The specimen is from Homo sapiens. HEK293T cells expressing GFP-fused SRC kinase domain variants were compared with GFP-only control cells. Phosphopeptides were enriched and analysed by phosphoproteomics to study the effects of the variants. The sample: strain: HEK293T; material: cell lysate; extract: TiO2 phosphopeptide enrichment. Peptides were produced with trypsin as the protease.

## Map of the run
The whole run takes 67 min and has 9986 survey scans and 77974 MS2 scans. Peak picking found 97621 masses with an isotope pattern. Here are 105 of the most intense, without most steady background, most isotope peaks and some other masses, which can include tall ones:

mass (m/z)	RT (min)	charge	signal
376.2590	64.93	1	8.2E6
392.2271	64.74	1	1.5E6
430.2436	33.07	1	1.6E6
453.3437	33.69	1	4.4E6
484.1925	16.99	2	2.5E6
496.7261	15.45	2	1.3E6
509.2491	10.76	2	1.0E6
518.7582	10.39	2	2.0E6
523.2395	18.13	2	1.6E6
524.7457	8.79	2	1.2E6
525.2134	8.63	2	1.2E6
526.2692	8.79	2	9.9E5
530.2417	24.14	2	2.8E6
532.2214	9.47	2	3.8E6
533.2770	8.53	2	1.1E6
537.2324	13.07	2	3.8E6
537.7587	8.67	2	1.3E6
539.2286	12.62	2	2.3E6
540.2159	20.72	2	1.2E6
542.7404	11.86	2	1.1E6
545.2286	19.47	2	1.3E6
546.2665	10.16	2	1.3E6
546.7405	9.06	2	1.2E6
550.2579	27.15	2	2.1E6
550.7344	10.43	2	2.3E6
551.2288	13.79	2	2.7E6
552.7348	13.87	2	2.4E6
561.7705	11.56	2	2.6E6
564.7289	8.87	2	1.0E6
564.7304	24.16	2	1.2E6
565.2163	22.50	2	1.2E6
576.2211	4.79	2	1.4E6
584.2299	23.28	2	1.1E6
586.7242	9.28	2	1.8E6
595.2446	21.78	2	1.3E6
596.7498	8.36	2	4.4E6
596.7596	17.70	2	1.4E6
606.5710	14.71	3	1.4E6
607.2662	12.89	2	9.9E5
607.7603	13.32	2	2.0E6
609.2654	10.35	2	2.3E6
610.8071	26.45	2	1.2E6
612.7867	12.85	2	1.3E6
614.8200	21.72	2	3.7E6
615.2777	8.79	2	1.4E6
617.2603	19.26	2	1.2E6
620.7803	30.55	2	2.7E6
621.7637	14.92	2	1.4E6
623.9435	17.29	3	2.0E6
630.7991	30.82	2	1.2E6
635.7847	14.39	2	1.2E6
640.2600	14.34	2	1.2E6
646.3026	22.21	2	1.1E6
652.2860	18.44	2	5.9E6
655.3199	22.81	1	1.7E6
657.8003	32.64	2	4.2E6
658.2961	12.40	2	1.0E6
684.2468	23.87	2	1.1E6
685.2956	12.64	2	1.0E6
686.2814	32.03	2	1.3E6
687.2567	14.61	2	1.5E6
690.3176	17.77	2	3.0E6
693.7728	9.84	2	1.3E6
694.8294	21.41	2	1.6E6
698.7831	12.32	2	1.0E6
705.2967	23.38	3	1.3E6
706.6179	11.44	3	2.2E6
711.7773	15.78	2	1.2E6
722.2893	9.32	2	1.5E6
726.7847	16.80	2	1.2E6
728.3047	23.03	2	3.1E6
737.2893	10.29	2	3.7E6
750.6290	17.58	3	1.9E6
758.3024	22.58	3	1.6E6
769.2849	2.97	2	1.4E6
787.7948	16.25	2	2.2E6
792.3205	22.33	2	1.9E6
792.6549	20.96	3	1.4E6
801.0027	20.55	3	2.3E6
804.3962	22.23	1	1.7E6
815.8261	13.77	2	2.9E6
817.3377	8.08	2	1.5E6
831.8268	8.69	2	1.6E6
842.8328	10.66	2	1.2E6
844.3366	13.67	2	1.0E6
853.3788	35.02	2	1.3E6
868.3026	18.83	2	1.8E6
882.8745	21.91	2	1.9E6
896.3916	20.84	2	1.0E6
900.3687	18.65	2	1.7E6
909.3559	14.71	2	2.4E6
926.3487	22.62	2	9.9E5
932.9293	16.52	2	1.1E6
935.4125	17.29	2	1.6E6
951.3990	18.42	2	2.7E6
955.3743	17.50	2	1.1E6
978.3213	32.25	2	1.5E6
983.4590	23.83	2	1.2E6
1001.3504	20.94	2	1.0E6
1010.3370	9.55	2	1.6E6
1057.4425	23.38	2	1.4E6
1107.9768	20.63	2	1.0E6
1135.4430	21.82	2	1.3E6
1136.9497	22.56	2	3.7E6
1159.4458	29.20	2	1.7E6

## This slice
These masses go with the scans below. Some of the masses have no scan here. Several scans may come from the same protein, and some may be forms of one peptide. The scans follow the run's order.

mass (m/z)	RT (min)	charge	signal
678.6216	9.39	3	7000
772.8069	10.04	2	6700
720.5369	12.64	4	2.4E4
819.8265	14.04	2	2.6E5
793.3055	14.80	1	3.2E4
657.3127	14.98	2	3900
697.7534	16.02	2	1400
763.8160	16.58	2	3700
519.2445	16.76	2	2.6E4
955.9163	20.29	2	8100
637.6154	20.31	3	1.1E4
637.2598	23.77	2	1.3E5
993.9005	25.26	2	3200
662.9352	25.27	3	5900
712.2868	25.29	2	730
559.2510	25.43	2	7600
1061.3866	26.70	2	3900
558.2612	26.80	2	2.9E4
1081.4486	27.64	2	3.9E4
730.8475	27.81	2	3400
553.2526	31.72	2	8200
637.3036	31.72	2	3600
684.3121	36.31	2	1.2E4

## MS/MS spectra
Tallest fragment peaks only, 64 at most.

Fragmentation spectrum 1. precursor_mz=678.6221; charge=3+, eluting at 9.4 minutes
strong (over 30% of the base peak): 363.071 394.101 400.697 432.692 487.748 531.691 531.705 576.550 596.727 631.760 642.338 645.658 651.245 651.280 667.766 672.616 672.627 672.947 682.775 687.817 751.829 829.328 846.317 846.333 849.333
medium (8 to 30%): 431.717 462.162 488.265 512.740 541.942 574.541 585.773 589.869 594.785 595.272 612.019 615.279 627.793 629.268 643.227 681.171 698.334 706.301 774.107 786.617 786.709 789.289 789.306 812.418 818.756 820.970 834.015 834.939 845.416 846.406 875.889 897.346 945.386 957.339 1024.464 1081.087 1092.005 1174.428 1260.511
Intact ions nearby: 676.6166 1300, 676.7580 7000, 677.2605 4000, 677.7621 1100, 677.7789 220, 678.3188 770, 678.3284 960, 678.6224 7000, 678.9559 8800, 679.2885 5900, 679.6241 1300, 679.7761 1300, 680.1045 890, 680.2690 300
Top hit: QLHHEAQQSEGEQNY(+79.97)R (very likely)
Source protein: Mismatch repair endonuclease PMS2 (PMS2, P54278)
Explained peaks:
* 672.95 = p-NH3^3
* 672.62 = p-H2O^3
* 846.32 = y6
* 751.83 = b13^2
* 531.69 = y8^2
* 651.25 = y10-NH3^2
* 687.82 = b12^2
* 789.29 = y5
* 594.79 = b10^2
* 957.34 = y7-H2O
* 585.77 = b10-H2O^2
* 698.33 = b6-H2O
* 643.23 = y4-NH3

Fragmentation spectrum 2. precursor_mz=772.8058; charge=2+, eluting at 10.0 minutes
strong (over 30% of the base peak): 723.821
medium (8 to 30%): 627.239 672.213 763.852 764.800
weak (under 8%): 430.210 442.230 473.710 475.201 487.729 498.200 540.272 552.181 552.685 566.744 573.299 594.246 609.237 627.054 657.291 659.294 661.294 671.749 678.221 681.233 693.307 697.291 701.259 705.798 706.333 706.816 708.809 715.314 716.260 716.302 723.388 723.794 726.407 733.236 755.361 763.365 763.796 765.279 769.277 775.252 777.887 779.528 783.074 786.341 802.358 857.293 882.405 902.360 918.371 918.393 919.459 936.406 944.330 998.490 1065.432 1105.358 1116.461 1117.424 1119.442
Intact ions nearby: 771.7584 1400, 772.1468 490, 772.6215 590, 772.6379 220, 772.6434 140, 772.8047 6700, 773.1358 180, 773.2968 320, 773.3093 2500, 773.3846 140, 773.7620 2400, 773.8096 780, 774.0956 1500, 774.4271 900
Top hit: RTC(+57.02)GVNDDESPS(+79.97)K (toss-up) / RTC(+57.02)GVNDDES(+79.97)PSK (long shot)
Localization is not certain.
Source protein: DNA helicase B (HELB, Q8NG08)
Explained peaks, taking the likeliest candidate:
* 723.82 = p-H3PO4^2
* 627.24 = y5
* 918.37 = b8
* 475.20 = b4
* 609.24 = y5-H2O
* 857.29 = y7
* 498.20 = y4
* 763.80 = p-H2O^2
* 1117.42 = b10-NH3

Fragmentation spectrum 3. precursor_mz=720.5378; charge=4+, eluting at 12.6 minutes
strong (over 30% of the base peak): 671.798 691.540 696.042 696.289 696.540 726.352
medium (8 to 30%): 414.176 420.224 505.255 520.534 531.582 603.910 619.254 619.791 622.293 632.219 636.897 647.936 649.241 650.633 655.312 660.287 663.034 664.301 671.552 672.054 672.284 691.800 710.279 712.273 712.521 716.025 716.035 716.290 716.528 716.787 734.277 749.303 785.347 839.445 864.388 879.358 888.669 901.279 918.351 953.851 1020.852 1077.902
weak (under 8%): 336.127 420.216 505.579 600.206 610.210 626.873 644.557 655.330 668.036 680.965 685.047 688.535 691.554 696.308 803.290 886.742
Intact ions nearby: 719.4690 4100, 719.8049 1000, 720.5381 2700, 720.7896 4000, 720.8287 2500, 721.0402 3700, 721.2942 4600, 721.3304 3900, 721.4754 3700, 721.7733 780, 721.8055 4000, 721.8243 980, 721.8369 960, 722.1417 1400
Top hit: KSDGAC(+57.02)DS(+79.97)PSSDKENS(+79.97)SQIAQDHQK (long shot) / KSDGAC(+57.02)DS(+79.97)PS(+79.97)SDKENSSQIAQDHQK (long shot) / KSDGAC(+57.02)DS(+79.97)PSSDKENSS(+79.97)QIAQDHQK (long shot) / KSDGAC(+57.02)DS(+79.97)PSS(+79.97)DKENSSQIAQDHQK (long shot)
Localization is not certain.
Source protein: Tyrosine-protein kinase BAZ1B (BAZ1B, Q9UIG0)
Explained peaks, taking the likeliest candidate:
* 696.29 = p-H3PO4^4 13C
* 696.54 = p-H3PO4^4 13C2
* 696.04 = p-H3PO4^4
* 726.35 = y6
* 839.45 = y7
* 655.31 = y5
* 734.28 = b7
* 660.29 = y17^3
* 716.29 = p-NH3^4
* 1020.85 = b18^2
* 901.28 = b8
* 888.67 = y23^3
* 619.25 = b6
* 716.04 = p-H2O^4
* 531.58 = y13^3
* 420.22 = y7^2
* 803.29 = b8-H3PO4

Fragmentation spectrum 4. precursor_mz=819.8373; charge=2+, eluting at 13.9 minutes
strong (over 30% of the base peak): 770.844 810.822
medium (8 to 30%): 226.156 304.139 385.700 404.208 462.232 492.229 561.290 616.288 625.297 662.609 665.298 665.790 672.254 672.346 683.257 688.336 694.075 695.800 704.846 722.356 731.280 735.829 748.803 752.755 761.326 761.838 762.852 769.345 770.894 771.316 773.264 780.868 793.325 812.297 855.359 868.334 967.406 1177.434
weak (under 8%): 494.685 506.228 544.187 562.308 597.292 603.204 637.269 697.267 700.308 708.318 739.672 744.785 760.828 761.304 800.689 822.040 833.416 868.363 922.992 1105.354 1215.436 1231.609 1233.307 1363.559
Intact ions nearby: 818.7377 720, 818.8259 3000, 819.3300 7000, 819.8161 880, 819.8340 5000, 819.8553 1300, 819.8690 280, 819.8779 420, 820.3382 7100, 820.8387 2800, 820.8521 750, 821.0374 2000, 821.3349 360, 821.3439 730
Top hit: AAS(+79.97)PHQVT(+79.97)PQADEK (very likely)
Source protein: Histone-lysine N-methyltransferase, H3 lysine-36 specific (NSD1, Q96L73)
Explained peaks:
* 770.84 = p-H3PO4^2
* 810.82 = p-H2O^2
* 868.33 = y7
* 967.41 = y8
* 1177.43 = b10
* 665.30 = y11^2
* 748.80 = y12^2
* 672.25 = b6
* 771.32 = b7
* 544.19 = b5
* 1231.61 = y11-H3PO4

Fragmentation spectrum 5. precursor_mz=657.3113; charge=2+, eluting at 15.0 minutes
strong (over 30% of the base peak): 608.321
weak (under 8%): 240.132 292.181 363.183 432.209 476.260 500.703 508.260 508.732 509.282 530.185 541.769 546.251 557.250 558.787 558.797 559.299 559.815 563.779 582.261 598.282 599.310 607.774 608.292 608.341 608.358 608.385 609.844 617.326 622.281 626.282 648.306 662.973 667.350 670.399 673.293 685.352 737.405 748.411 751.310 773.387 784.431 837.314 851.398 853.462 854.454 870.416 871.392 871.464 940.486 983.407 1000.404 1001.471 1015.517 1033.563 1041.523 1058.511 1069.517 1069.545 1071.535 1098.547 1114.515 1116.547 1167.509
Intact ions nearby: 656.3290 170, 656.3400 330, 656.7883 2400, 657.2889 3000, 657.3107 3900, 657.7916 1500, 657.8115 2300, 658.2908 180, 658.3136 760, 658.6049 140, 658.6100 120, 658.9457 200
Top hit: VTLEARNSS(+79.97)EK (toss-up) / VTLEARNS(+79.97)SEK (toss-up)
Localization is not certain.
Source protein: Coilin (COIL, P38432)
Explained peaks, taking the likeliest candidate:
* 608.32 = p-H3PO4^2
* 558.79 = y10-H3PO4^2
* 1015.52 = y9-H3PO4
* 648.31 = p-H2O^2
* 1069.52 = b10-H3PO4
* 508.26 = y9-H3PO4^2
* 1000.40 = y8
* 557.25 = y9^2
* 773.39 = y7-H3PO4
* 607.77 = y10^2
* 546.25 = y5-H3PO4
* 530.19 = y4
* 871.46 = b8
* 784.43 = b7
* 940.49 = b9-H3PO4
* 432.21 = y4-H3PO4
* 1167.51 = b10

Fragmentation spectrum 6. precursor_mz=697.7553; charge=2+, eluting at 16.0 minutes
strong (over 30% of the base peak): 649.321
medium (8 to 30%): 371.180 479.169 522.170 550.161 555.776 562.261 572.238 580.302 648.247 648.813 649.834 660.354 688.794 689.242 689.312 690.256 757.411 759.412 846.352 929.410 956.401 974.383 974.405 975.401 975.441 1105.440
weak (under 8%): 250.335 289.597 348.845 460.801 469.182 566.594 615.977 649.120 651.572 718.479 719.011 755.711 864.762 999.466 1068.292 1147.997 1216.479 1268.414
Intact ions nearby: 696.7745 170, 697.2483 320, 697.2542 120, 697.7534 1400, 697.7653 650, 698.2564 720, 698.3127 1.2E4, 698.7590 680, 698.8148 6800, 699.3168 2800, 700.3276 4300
Top hit: C(+57.02)EMETEY(+79.97)QPK (very likely)
Source protein: PPP2R1A-PPP2R2A-interacting phosphatase regulator 1 (PABIR1, Q96E09)
Explained peaks:
* 550.16 = b4
* 689.24 = p-NH3^2
* 974.38 = y7
* 522.17 = a4
* 1105.44 = y8
* 1216.48 = y9-H2O

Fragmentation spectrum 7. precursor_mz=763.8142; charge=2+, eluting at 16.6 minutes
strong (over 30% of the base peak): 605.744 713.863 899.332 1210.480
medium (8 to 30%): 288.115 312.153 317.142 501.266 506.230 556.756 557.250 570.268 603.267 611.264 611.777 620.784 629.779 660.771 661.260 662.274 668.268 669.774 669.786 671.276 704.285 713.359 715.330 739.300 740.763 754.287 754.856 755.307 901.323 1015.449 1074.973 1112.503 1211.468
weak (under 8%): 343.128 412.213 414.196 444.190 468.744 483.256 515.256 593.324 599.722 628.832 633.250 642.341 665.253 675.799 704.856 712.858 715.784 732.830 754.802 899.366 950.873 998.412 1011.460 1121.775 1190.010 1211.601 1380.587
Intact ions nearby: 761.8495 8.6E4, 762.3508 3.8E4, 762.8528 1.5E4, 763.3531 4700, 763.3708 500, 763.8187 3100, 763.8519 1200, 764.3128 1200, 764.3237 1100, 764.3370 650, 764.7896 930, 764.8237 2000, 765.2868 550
Top hit: STQPDVC(+57.02)AS(+79.97)PQEK (near certain)
Source protein: GON-4-like protein (GON4L, Q3T8J9)
Explained peaks:
* 1210.48 = y10
* 605.74 = y10^2
* 899.33 = y7
* 556.76 = y10-H3PO4^2
* 755.31 = p-NH3^2
* 501.27 = y4
* 1112.50 = y10-H3PO4
* 661.26 = y11-NH3^2
* 660.77 = y11-H2O^2
* 1015.45 = y9-H3PO4
* 669.77 = y11^2
* 739.30 = y6
* 611.26 = b6-NH3
* 668.27 = y5
* 312.15 = int PDV
* 317.14 = b3
* 620.78 = y11-H3PO4^2
* 483.26 = y4-H2O
* 754.80 = p-H2O^2
* 998.41 = y8
* 414.20 = b4

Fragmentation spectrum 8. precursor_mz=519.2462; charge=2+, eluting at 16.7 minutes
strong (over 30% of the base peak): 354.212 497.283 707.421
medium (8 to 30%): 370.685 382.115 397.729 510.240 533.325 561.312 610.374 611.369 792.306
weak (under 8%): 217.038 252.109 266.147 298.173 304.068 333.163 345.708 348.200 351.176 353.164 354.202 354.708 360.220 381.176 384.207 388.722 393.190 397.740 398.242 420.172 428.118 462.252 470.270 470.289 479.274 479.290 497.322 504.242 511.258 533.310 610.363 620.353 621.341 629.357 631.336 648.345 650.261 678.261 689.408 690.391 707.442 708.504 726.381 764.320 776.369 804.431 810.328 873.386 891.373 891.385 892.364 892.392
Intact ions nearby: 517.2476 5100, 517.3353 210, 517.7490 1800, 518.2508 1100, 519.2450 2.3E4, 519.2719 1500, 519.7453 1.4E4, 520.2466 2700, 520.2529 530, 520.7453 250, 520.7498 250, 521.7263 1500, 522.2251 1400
Top hit: Y(+79.97)SPLHNVK (very likely) / YS(+79.97)PLHNVK (long shot)
Localization is not certain.
Source protein: Prolyl endopeptidase (PREP, P48147)
Explained peaks, taking the likeliest candidate:
* 707.42 = y6
* 354.21 = y6^2
* 497.28 = y4
* 397.73 = y7^2
* 561.31 = int PLHNV
* 792.31 = b6
* 510.24 = p-H2O^2
* 360.22 = y3
* 610.36 = y5
* 690.39 = y6-NH3
* 479.27 = y4-H2O
* 351.18 = int HNV
* 348.20 = int PLH
* 388.72 = y7-H2O^2
* 891.37 = b7
* 298.17 = int SPL
* 678.26 = b5
* 428.12 = b3
* 252.11 = int HN

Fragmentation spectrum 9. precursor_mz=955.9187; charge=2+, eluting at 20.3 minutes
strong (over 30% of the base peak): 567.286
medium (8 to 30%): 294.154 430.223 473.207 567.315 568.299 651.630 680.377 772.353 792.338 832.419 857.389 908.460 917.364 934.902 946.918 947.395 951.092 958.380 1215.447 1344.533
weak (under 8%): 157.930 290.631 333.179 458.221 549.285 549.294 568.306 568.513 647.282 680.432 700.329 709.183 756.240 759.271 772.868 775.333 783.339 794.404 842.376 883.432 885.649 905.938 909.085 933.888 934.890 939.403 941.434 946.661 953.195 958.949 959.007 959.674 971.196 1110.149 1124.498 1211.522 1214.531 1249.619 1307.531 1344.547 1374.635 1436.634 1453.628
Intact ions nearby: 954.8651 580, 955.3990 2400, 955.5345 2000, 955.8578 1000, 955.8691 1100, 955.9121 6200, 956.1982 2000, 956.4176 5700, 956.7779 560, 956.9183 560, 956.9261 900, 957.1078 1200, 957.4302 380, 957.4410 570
Top hit: NLTEQNSY(+79.97)SNIPHEGK (likely) / NLTEQNSYS(+79.97)NIPHEGK (long shot)
Localization is not certain.
Source protein: Constitutive coactivator of PPAR-gamma-like protein 1 (FAM120A, Q9NZB2) (or a close relative)
Explained peaks, taking the likeliest candidate:
* 567.29 = y5
* 946.92 = p-H2O^2
* 947.40 = p-NH3^2
* 680.38 = y6
* 458.22 = b4
* 1344.55 = b11
* 794.40 = y7
* 700.33 = b6
* 333.18 = y3
* 1307.53 = y11-H2O
* 1124.50 = y9
* 1453.63 = y12
* 1211.52 = y10
* 549.29 = y5-H2O

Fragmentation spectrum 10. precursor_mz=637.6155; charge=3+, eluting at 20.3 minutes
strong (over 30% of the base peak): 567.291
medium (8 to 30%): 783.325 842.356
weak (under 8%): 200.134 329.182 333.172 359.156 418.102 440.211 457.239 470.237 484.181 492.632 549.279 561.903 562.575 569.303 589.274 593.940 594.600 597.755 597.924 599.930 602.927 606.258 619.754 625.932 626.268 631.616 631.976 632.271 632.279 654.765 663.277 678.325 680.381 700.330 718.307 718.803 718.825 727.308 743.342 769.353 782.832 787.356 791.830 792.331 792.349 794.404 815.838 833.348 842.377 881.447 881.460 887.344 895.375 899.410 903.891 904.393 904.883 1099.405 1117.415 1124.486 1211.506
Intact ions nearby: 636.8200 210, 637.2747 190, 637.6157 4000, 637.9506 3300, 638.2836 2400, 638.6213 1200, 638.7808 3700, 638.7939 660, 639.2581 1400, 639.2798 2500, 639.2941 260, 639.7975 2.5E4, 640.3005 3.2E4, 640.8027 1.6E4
Top hit: NLTEQNSY(+79.97)SNIPHEGK (near certain)
Source protein: Constitutive coactivator of PPAR-gamma-like protein 1 (FAM120A, Q9NZB2) (or a close relative)
Explained peaks:
* 567.29 = y5
* 842.36 = y14^2
* 783.33 = y13-NH3^2
* 718.80 = y12-NH3^2
* 680.38 = y6
* 881.45 = y8
* 549.28 = y5-H2O
* 1117.42 = b9
* 792.33 = y13^2 13C
* 833.35 = y14-H2O^2
* 663.28 = y11^2
* 606.26 = y10^2
* 1099.41 = b9-H2O
* 794.40 = y7
* 631.62 = p-H2O^3
* 727.31 = y12^2
* 718.31 = y12-H2O^2
* 791.83 = y13^2
* 440.21 = b4-H2O
* 654.77 = y11-NH3^2
* 787.36 = b7
* 782.83 = y13-H2O^2
* 1211.51 = y10
* 769.35 = b7-H2O
* 359.16 = int TEQ
* 1124.49 = y9
* 418.10 = int SY(+79.97)S
* 470.24 = y4
* 561.90 = y14^3
* 597.76 = y10-NH3^2
* 333.17 = y3
* 329.18 = b3
* 700.33 = b6

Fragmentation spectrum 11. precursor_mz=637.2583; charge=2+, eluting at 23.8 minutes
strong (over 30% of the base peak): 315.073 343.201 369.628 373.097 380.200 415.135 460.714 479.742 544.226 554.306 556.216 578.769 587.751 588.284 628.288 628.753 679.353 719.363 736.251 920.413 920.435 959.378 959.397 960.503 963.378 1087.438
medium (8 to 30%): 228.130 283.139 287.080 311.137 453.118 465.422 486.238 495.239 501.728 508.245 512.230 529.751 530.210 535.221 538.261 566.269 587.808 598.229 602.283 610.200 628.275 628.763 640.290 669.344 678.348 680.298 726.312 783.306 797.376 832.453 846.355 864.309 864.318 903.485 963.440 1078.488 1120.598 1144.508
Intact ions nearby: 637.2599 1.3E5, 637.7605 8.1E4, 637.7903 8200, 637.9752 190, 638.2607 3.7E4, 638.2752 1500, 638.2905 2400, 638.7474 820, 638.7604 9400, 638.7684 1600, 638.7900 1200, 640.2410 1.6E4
Top hit: FYVQGY(+79.97)C(+57.02)TR (very likely)
Source protein: Zinc finger CCCH domain-containing protein 8 (ZC3H8, Q8N5P1)
Explained peaks:
* 736.25 = y5
* 963.38 = y7
* 538.26 = b4
* 864.31 = y6
* 311.14 = b2

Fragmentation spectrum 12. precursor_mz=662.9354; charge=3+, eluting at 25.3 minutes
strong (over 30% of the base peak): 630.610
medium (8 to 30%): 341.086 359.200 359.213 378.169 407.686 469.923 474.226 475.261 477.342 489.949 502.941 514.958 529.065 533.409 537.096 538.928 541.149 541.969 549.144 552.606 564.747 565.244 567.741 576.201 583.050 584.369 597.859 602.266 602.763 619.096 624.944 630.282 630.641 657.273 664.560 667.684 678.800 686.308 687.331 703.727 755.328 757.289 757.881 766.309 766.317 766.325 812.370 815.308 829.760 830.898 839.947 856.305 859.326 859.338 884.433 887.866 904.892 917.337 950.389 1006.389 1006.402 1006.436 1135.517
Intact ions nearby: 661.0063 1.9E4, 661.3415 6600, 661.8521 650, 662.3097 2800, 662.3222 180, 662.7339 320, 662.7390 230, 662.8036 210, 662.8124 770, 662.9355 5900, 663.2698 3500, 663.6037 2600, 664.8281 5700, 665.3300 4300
Top hit: SGKY(+79.97)DLDFKS(+79.97)PDDPSR (very likely)
Source protein: Alpha-enolase (ENO1, P06733)
Explained peaks:
* 565.24 = y9^2 13C
* 564.75 = y9^2
* 359.20 = y3
* 1006.39 = b8
* 686.31 = y6
* 687.33 = y12-H3PO4^2
* 859.33 = b7
* 630.28 = p-H3PO4^3
* 757.29 = b12^2
* 474.23 = y4
* 378.17 = y7-H3PO4^2
* 678.80 = y11^2
* 950.39 = y15^2
* 567.74 = b9^2
* 755.33 = y7-H3PO4
* 602.27 = b10-H3PO4^2

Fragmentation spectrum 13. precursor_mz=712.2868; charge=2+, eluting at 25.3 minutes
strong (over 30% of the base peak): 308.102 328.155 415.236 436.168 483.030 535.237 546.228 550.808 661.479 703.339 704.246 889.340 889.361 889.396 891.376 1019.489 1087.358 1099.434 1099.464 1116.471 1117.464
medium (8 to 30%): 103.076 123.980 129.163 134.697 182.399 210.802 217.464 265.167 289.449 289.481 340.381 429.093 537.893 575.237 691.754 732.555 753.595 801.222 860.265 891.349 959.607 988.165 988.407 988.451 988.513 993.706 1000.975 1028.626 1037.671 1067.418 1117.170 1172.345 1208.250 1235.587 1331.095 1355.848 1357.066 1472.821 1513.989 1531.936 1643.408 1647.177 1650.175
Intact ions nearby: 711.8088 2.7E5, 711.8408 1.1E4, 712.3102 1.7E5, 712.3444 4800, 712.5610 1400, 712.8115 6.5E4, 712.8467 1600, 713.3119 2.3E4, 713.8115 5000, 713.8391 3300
Top hit: FC(+57.02)QVVEDY(+79.97)AGR (very likely)
Source protein: Zinc finger protein 654 (ZNF654, Q8IZM8)
Explained peaks:
* 889.34 = y7
* 308.10 = b2
* 535.24 = b4
* 1099.43 = y9-NH3
* 436.17 = b3
* 1116.47 = y9
* 988.41 = y8

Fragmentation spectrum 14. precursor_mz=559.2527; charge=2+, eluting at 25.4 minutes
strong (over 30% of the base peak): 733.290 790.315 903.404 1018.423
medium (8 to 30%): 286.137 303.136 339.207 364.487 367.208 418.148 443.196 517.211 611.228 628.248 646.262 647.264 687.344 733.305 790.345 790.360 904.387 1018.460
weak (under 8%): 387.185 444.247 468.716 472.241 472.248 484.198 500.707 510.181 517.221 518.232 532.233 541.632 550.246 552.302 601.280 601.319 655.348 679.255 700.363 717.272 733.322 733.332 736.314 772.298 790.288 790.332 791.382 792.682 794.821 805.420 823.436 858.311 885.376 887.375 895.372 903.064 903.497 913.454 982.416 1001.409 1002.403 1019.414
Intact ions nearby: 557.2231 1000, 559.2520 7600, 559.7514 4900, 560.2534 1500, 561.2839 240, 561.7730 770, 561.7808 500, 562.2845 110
Top hit: VDLGSEVY(+79.97)R (near certain)
Source protein: PDZ and LIM domain protein 4 (PDLIM4, P50479)
Explained peaks:
* 790.32 = y6
* 903.40 = y7
* 1018.42 = y8
* 733.29 = y5
* 443.20 = y7-H2O^2
* 418.15 = y2
* 646.26 = y4
* 628.25 = y4-H2O
* 601.28 = b6
* 550.25 = p-H2O^2
* 472.24 = b5
* 500.71 = y8-H2O^2
* 387.19 = int LGSE
* 444.25 = a5
* 885.38 = y7-H2O
* 700.36 = b7
* 517.22 = y3
* 772.30 = y6-H2O
* 1001.41 = y8-NH3

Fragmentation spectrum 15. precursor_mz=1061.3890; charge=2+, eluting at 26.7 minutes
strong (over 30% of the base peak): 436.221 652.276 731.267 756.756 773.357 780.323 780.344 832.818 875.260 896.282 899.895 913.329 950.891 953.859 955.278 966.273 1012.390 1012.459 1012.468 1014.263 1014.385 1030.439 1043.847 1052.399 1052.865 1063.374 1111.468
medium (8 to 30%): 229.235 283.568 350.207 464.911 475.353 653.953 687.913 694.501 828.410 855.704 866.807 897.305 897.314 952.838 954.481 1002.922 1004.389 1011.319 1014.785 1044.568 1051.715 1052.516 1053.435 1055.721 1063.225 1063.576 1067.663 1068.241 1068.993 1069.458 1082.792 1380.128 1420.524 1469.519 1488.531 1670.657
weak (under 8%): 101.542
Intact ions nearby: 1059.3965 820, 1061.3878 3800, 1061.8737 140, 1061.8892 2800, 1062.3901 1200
Top hit: Y(+79.97)TIGHAWTTDY(+79.97)GC(+57.02)SDSK (toss-up) / Y(+79.97)TIGHAWTTDYGC(+57.02)SDS(+79.97)K (long shot) / Y(+79.97)TIGHAWTTDYGC(+57.02)S(+79.97)DSK (long shot)
Localization is not certain.
Source protein: Prolyl endopeptidase (PREP, P48147), if the peptide is right
Explained peaks, taking the likeliest candidate:
* 1052.40 = p-H2O^2
* 832.82 = y14^2
* 1052.87 = p-NH3^2
* 896.28 = y7
* 1012.39 = p-H3PO4^2
* 1111.47 = b9
* 1011.32 = y8
* 1469.52 = b11

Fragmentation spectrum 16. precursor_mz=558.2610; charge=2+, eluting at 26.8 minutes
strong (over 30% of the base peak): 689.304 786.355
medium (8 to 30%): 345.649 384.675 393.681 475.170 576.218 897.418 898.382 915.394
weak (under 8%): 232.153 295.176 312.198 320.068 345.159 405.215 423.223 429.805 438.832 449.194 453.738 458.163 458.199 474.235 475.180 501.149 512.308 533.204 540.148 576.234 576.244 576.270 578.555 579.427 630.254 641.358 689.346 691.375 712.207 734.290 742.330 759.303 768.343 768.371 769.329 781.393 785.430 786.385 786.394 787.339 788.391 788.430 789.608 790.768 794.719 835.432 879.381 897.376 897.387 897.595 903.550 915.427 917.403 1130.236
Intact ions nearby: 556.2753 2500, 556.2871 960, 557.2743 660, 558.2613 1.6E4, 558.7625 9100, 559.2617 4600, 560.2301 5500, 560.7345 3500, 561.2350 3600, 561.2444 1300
Top hit: SIEPLTY(+79.97)GR (near certain)
Source protein: Activating signal cointegrator 1 complex subunit 3 (ASCC3, Q8N3C0)
Explained peaks:
* 786.36 = y6
* 689.30 = y5
* 576.22 = y4
* 915.39 = y7
* 393.68 = y6^2
* 475.17 = y3
* 898.38 = y7-NH3
* 384.68 = y6-H2O^2
* 897.39 = y7-H2O
* 769.33 = y6-NH3
* 449.19 = y7-H2O^2
* 345.16 = y5^2
* 641.36 = b6
* 458.20 = y7^2
* 768.34 = y6-H2O

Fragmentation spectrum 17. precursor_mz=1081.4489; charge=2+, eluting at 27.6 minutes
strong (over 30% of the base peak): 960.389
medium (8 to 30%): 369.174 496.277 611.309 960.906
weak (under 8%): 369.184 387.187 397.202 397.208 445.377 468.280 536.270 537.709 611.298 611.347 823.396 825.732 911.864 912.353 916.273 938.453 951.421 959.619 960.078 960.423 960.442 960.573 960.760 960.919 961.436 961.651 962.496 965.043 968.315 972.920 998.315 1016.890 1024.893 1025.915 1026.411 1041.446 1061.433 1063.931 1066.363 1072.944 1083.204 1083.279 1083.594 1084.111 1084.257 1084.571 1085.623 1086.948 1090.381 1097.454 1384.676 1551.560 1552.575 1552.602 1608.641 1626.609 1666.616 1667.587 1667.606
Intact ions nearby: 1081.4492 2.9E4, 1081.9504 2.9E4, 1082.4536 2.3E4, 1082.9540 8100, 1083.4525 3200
Top hit: IEPGVDPDDTY(+79.97)NETPYEK (toss-up) / IEPGVDPDDTYNET(+79.97)PYEK (long shot) / IEPGVDPDDT(+79.97)YNETPYEK (long shot)
Localization is not certain.
Source protein: Aminopeptidase B (RNPEP, Q9H4A4)
Explained peaks, taking the likeliest candidate:
* 960.39 = y16^2
* 369.17 = int PGVD
* 496.28 = b5
* 536.27 = y4
* 397.21 = b4
* 911.86 = y15^2
* 1072.94 = p-NH3^2
* 1024.89 = y17^2
* 468.28 = a5
* 1626.61 = b14
* 1667.61 = y13 13C
* 611.30 = b6
* 823.40 = b8
* 1666.62 = y13
* 1551.56 = y12
* 1608.64 = b14-H2O

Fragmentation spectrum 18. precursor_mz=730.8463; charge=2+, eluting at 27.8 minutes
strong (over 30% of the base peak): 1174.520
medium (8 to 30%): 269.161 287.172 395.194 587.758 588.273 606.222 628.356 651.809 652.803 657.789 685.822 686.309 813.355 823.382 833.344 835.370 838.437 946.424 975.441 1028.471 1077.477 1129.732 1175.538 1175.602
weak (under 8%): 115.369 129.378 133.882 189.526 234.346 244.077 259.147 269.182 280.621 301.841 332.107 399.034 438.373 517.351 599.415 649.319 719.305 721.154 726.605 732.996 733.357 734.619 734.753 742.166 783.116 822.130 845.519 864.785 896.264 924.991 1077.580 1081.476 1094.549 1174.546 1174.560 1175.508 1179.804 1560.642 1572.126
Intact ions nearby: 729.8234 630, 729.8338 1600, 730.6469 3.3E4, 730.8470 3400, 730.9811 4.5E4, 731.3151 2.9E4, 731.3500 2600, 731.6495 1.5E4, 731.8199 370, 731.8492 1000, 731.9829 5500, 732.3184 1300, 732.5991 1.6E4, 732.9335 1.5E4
Top hit: TGKPMINLY(+79.97)TDK (near certain)
Source protein: TATA-binding protein-associated factor 2N (TAF15, Q92804)
Explained peaks:
* 1174.52 = y9
* 833.34 = y6
* 606.22 = y4
* 628.36 = b6
* 657.79 = b11^2
* 287.17 = b3
* 269.16 = b3-H2O
* 651.81 = y10^2
* 946.42 = y7
* 587.76 = y9^2
* 1077.48 = y8
* 838.44 = b8-NH3
* 1081.48 = b9-NH3
* 719.31 = y5

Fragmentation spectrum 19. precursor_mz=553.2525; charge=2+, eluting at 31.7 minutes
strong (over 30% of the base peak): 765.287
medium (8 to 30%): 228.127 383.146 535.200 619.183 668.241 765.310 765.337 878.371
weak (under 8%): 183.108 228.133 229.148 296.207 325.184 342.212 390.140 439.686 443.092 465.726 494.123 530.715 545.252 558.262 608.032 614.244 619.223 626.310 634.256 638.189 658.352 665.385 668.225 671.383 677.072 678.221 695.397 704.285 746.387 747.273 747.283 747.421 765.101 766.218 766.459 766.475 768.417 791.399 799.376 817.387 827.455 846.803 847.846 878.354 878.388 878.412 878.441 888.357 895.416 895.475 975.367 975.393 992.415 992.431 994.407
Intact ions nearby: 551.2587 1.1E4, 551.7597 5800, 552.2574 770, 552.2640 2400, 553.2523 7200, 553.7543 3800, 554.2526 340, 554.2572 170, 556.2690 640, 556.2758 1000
Top hit: LNLPDYY(+79.97)K (very likely) / LNLPDY(+79.97)YK (long shot)
Localization is not certain.
Source protein: Bromodomain-containing protein 4 (BRD4, O60885)
Explained peaks, taking the likeliest candidate:
* 765.29 = y5
* 878.37 = y6
* 383.15 = y5^2
* 619.18 = int PDYY(+79.97)
* 668.23 = y4
* 439.69 = y6^2
* 975.39 = y7-NH3
* 747.27 = y5-H2O
* 390.14 = y2
* 325.18 = int NLP
* 228.13 = b2
* 992.42 = y7

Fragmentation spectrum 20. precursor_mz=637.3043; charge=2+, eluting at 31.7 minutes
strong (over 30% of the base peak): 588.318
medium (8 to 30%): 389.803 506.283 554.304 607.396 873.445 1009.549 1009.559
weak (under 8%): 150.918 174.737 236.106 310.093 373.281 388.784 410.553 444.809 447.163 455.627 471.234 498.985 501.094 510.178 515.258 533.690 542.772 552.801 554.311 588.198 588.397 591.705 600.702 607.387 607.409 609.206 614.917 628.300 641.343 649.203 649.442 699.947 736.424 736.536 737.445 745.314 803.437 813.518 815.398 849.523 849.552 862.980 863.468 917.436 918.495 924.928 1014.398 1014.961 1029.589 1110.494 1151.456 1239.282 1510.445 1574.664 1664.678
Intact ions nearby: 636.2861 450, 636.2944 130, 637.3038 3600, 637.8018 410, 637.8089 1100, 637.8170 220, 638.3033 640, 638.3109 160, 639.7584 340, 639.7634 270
Top hit: S(+79.97)PC(+57.02)LEPHILK (near certain)
Source protein: Probable ribonuclease ZC3H12C (ZC3H12C, Q9C0D7)
Explained peaks:
* 588.32 = p-H3PO4^2
* 607.40 = y5
* 1009.55 = y8
* 628.30 = p-H2O^2
* 373.28 = y3
* 649.20 = b5-H2O
* 1014.40 = b8
* 736.42 = y6
* 849.52 = y7
* 515.26 = b9-H3PO4^2

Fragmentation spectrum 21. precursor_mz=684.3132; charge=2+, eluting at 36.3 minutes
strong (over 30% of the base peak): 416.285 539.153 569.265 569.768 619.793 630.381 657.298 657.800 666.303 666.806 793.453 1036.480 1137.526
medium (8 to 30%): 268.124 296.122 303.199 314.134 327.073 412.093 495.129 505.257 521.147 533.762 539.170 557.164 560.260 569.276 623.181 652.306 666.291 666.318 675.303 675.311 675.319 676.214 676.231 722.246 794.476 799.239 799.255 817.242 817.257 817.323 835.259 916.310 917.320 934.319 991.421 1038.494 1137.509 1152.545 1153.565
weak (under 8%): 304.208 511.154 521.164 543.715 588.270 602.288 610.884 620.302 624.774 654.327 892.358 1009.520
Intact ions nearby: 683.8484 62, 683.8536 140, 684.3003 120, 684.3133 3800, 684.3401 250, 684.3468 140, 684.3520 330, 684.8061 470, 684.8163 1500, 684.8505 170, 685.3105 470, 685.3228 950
Top hit: ETTY(+79.97)YDVLGVK (near certain)
Source protein: DnaJ homolog subfamily A member 1 (DNAJA1, P31689)
Explained peaks:
* 793.45 = y7
* 569.77 = y9^2 13C
* 569.27 = y9^2
* 630.38 = y6
* 1036.48 = y8
* 416.29 = y4
* 619.79 = y10^2
* 1137.53 = y9
* 560.26 = y9-H2O^2
* 303.20 = y3
* 557.16 = b4-H2O
* 675.30 = p-H2O^2
* 835.26 = b6-H2O
* 934.32 = b7-H2O
* 314.13 = b3-H2O

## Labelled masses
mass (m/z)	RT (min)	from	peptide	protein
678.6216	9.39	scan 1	QLHHEAQQSEGEQNY(+79.97)R	PMS2
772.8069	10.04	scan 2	RTC(+57.02)GVNDDESPS(+79.97)K (site uncertain)	HELB
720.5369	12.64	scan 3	KSDGAC(+57.02)DS(+79.97)PSSDKENS(+79.97)SQIAQDHQK (site uncertain)	BAZ1B
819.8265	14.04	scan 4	AAS(+79.97)PHQVT(+79.97)PQADEK	NSD1
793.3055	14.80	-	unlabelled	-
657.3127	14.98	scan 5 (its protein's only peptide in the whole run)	VTLEARNSS(+79.97)EK (site uncertain)	COIL (rests on one peptide)
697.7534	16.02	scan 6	C(+57.02)EMETEY(+79.97)QPK	PABIR1
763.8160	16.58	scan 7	STQPDVC(+57.02)AS(+79.97)PQEK	GON4L
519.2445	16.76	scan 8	Y(+79.97)SPLHNVK (site uncertain)	PREP
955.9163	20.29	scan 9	NLTEQNSY(+79.97)SNIPHEGK (site uncertain)	FAM120A (or a close relative)
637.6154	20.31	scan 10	NLTEQNSY(+79.97)SNIPHEGK	FAM120A (or a close relative)
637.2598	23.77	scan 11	FYVQGY(+79.97)C(+57.02)TR	ZC3H8
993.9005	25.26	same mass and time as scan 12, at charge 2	SGKY(+79.97)DLDFKS(+79.97)PDDPSR	ENO1
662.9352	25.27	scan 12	SGKY(+79.97)DLDFKS(+79.97)PDDPSR	ENO1
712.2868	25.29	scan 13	FC(+57.02)QVVEDY(+79.97)AGR	ZNF654
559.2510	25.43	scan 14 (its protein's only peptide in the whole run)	VDLGSEVY(+79.97)R	PDLIM4 (rests on one peptide)
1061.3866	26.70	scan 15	Y(+79.97)TIGHAWTTDY(+79.97)GC(+57.02)SDSK (uncertain)	PREP, if the peptide is right
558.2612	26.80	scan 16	SIEPLTY(+79.97)GR	ASCC3
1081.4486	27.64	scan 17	IEPGVDPDDTY(+79.97)NETPYEK (site uncertain)	RNPEP
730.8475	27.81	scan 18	TGKPMINLY(+79.97)TDK	TAF15
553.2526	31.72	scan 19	LNLPDYY(+79.97)K (site uncertain)	BRD4
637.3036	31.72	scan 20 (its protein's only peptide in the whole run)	S(+79.97)PC(+57.02)LEPHILK	ZC3H12C (rests on one peptide)
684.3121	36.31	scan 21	ETTY(+79.97)YDVLGVK	DNAJA1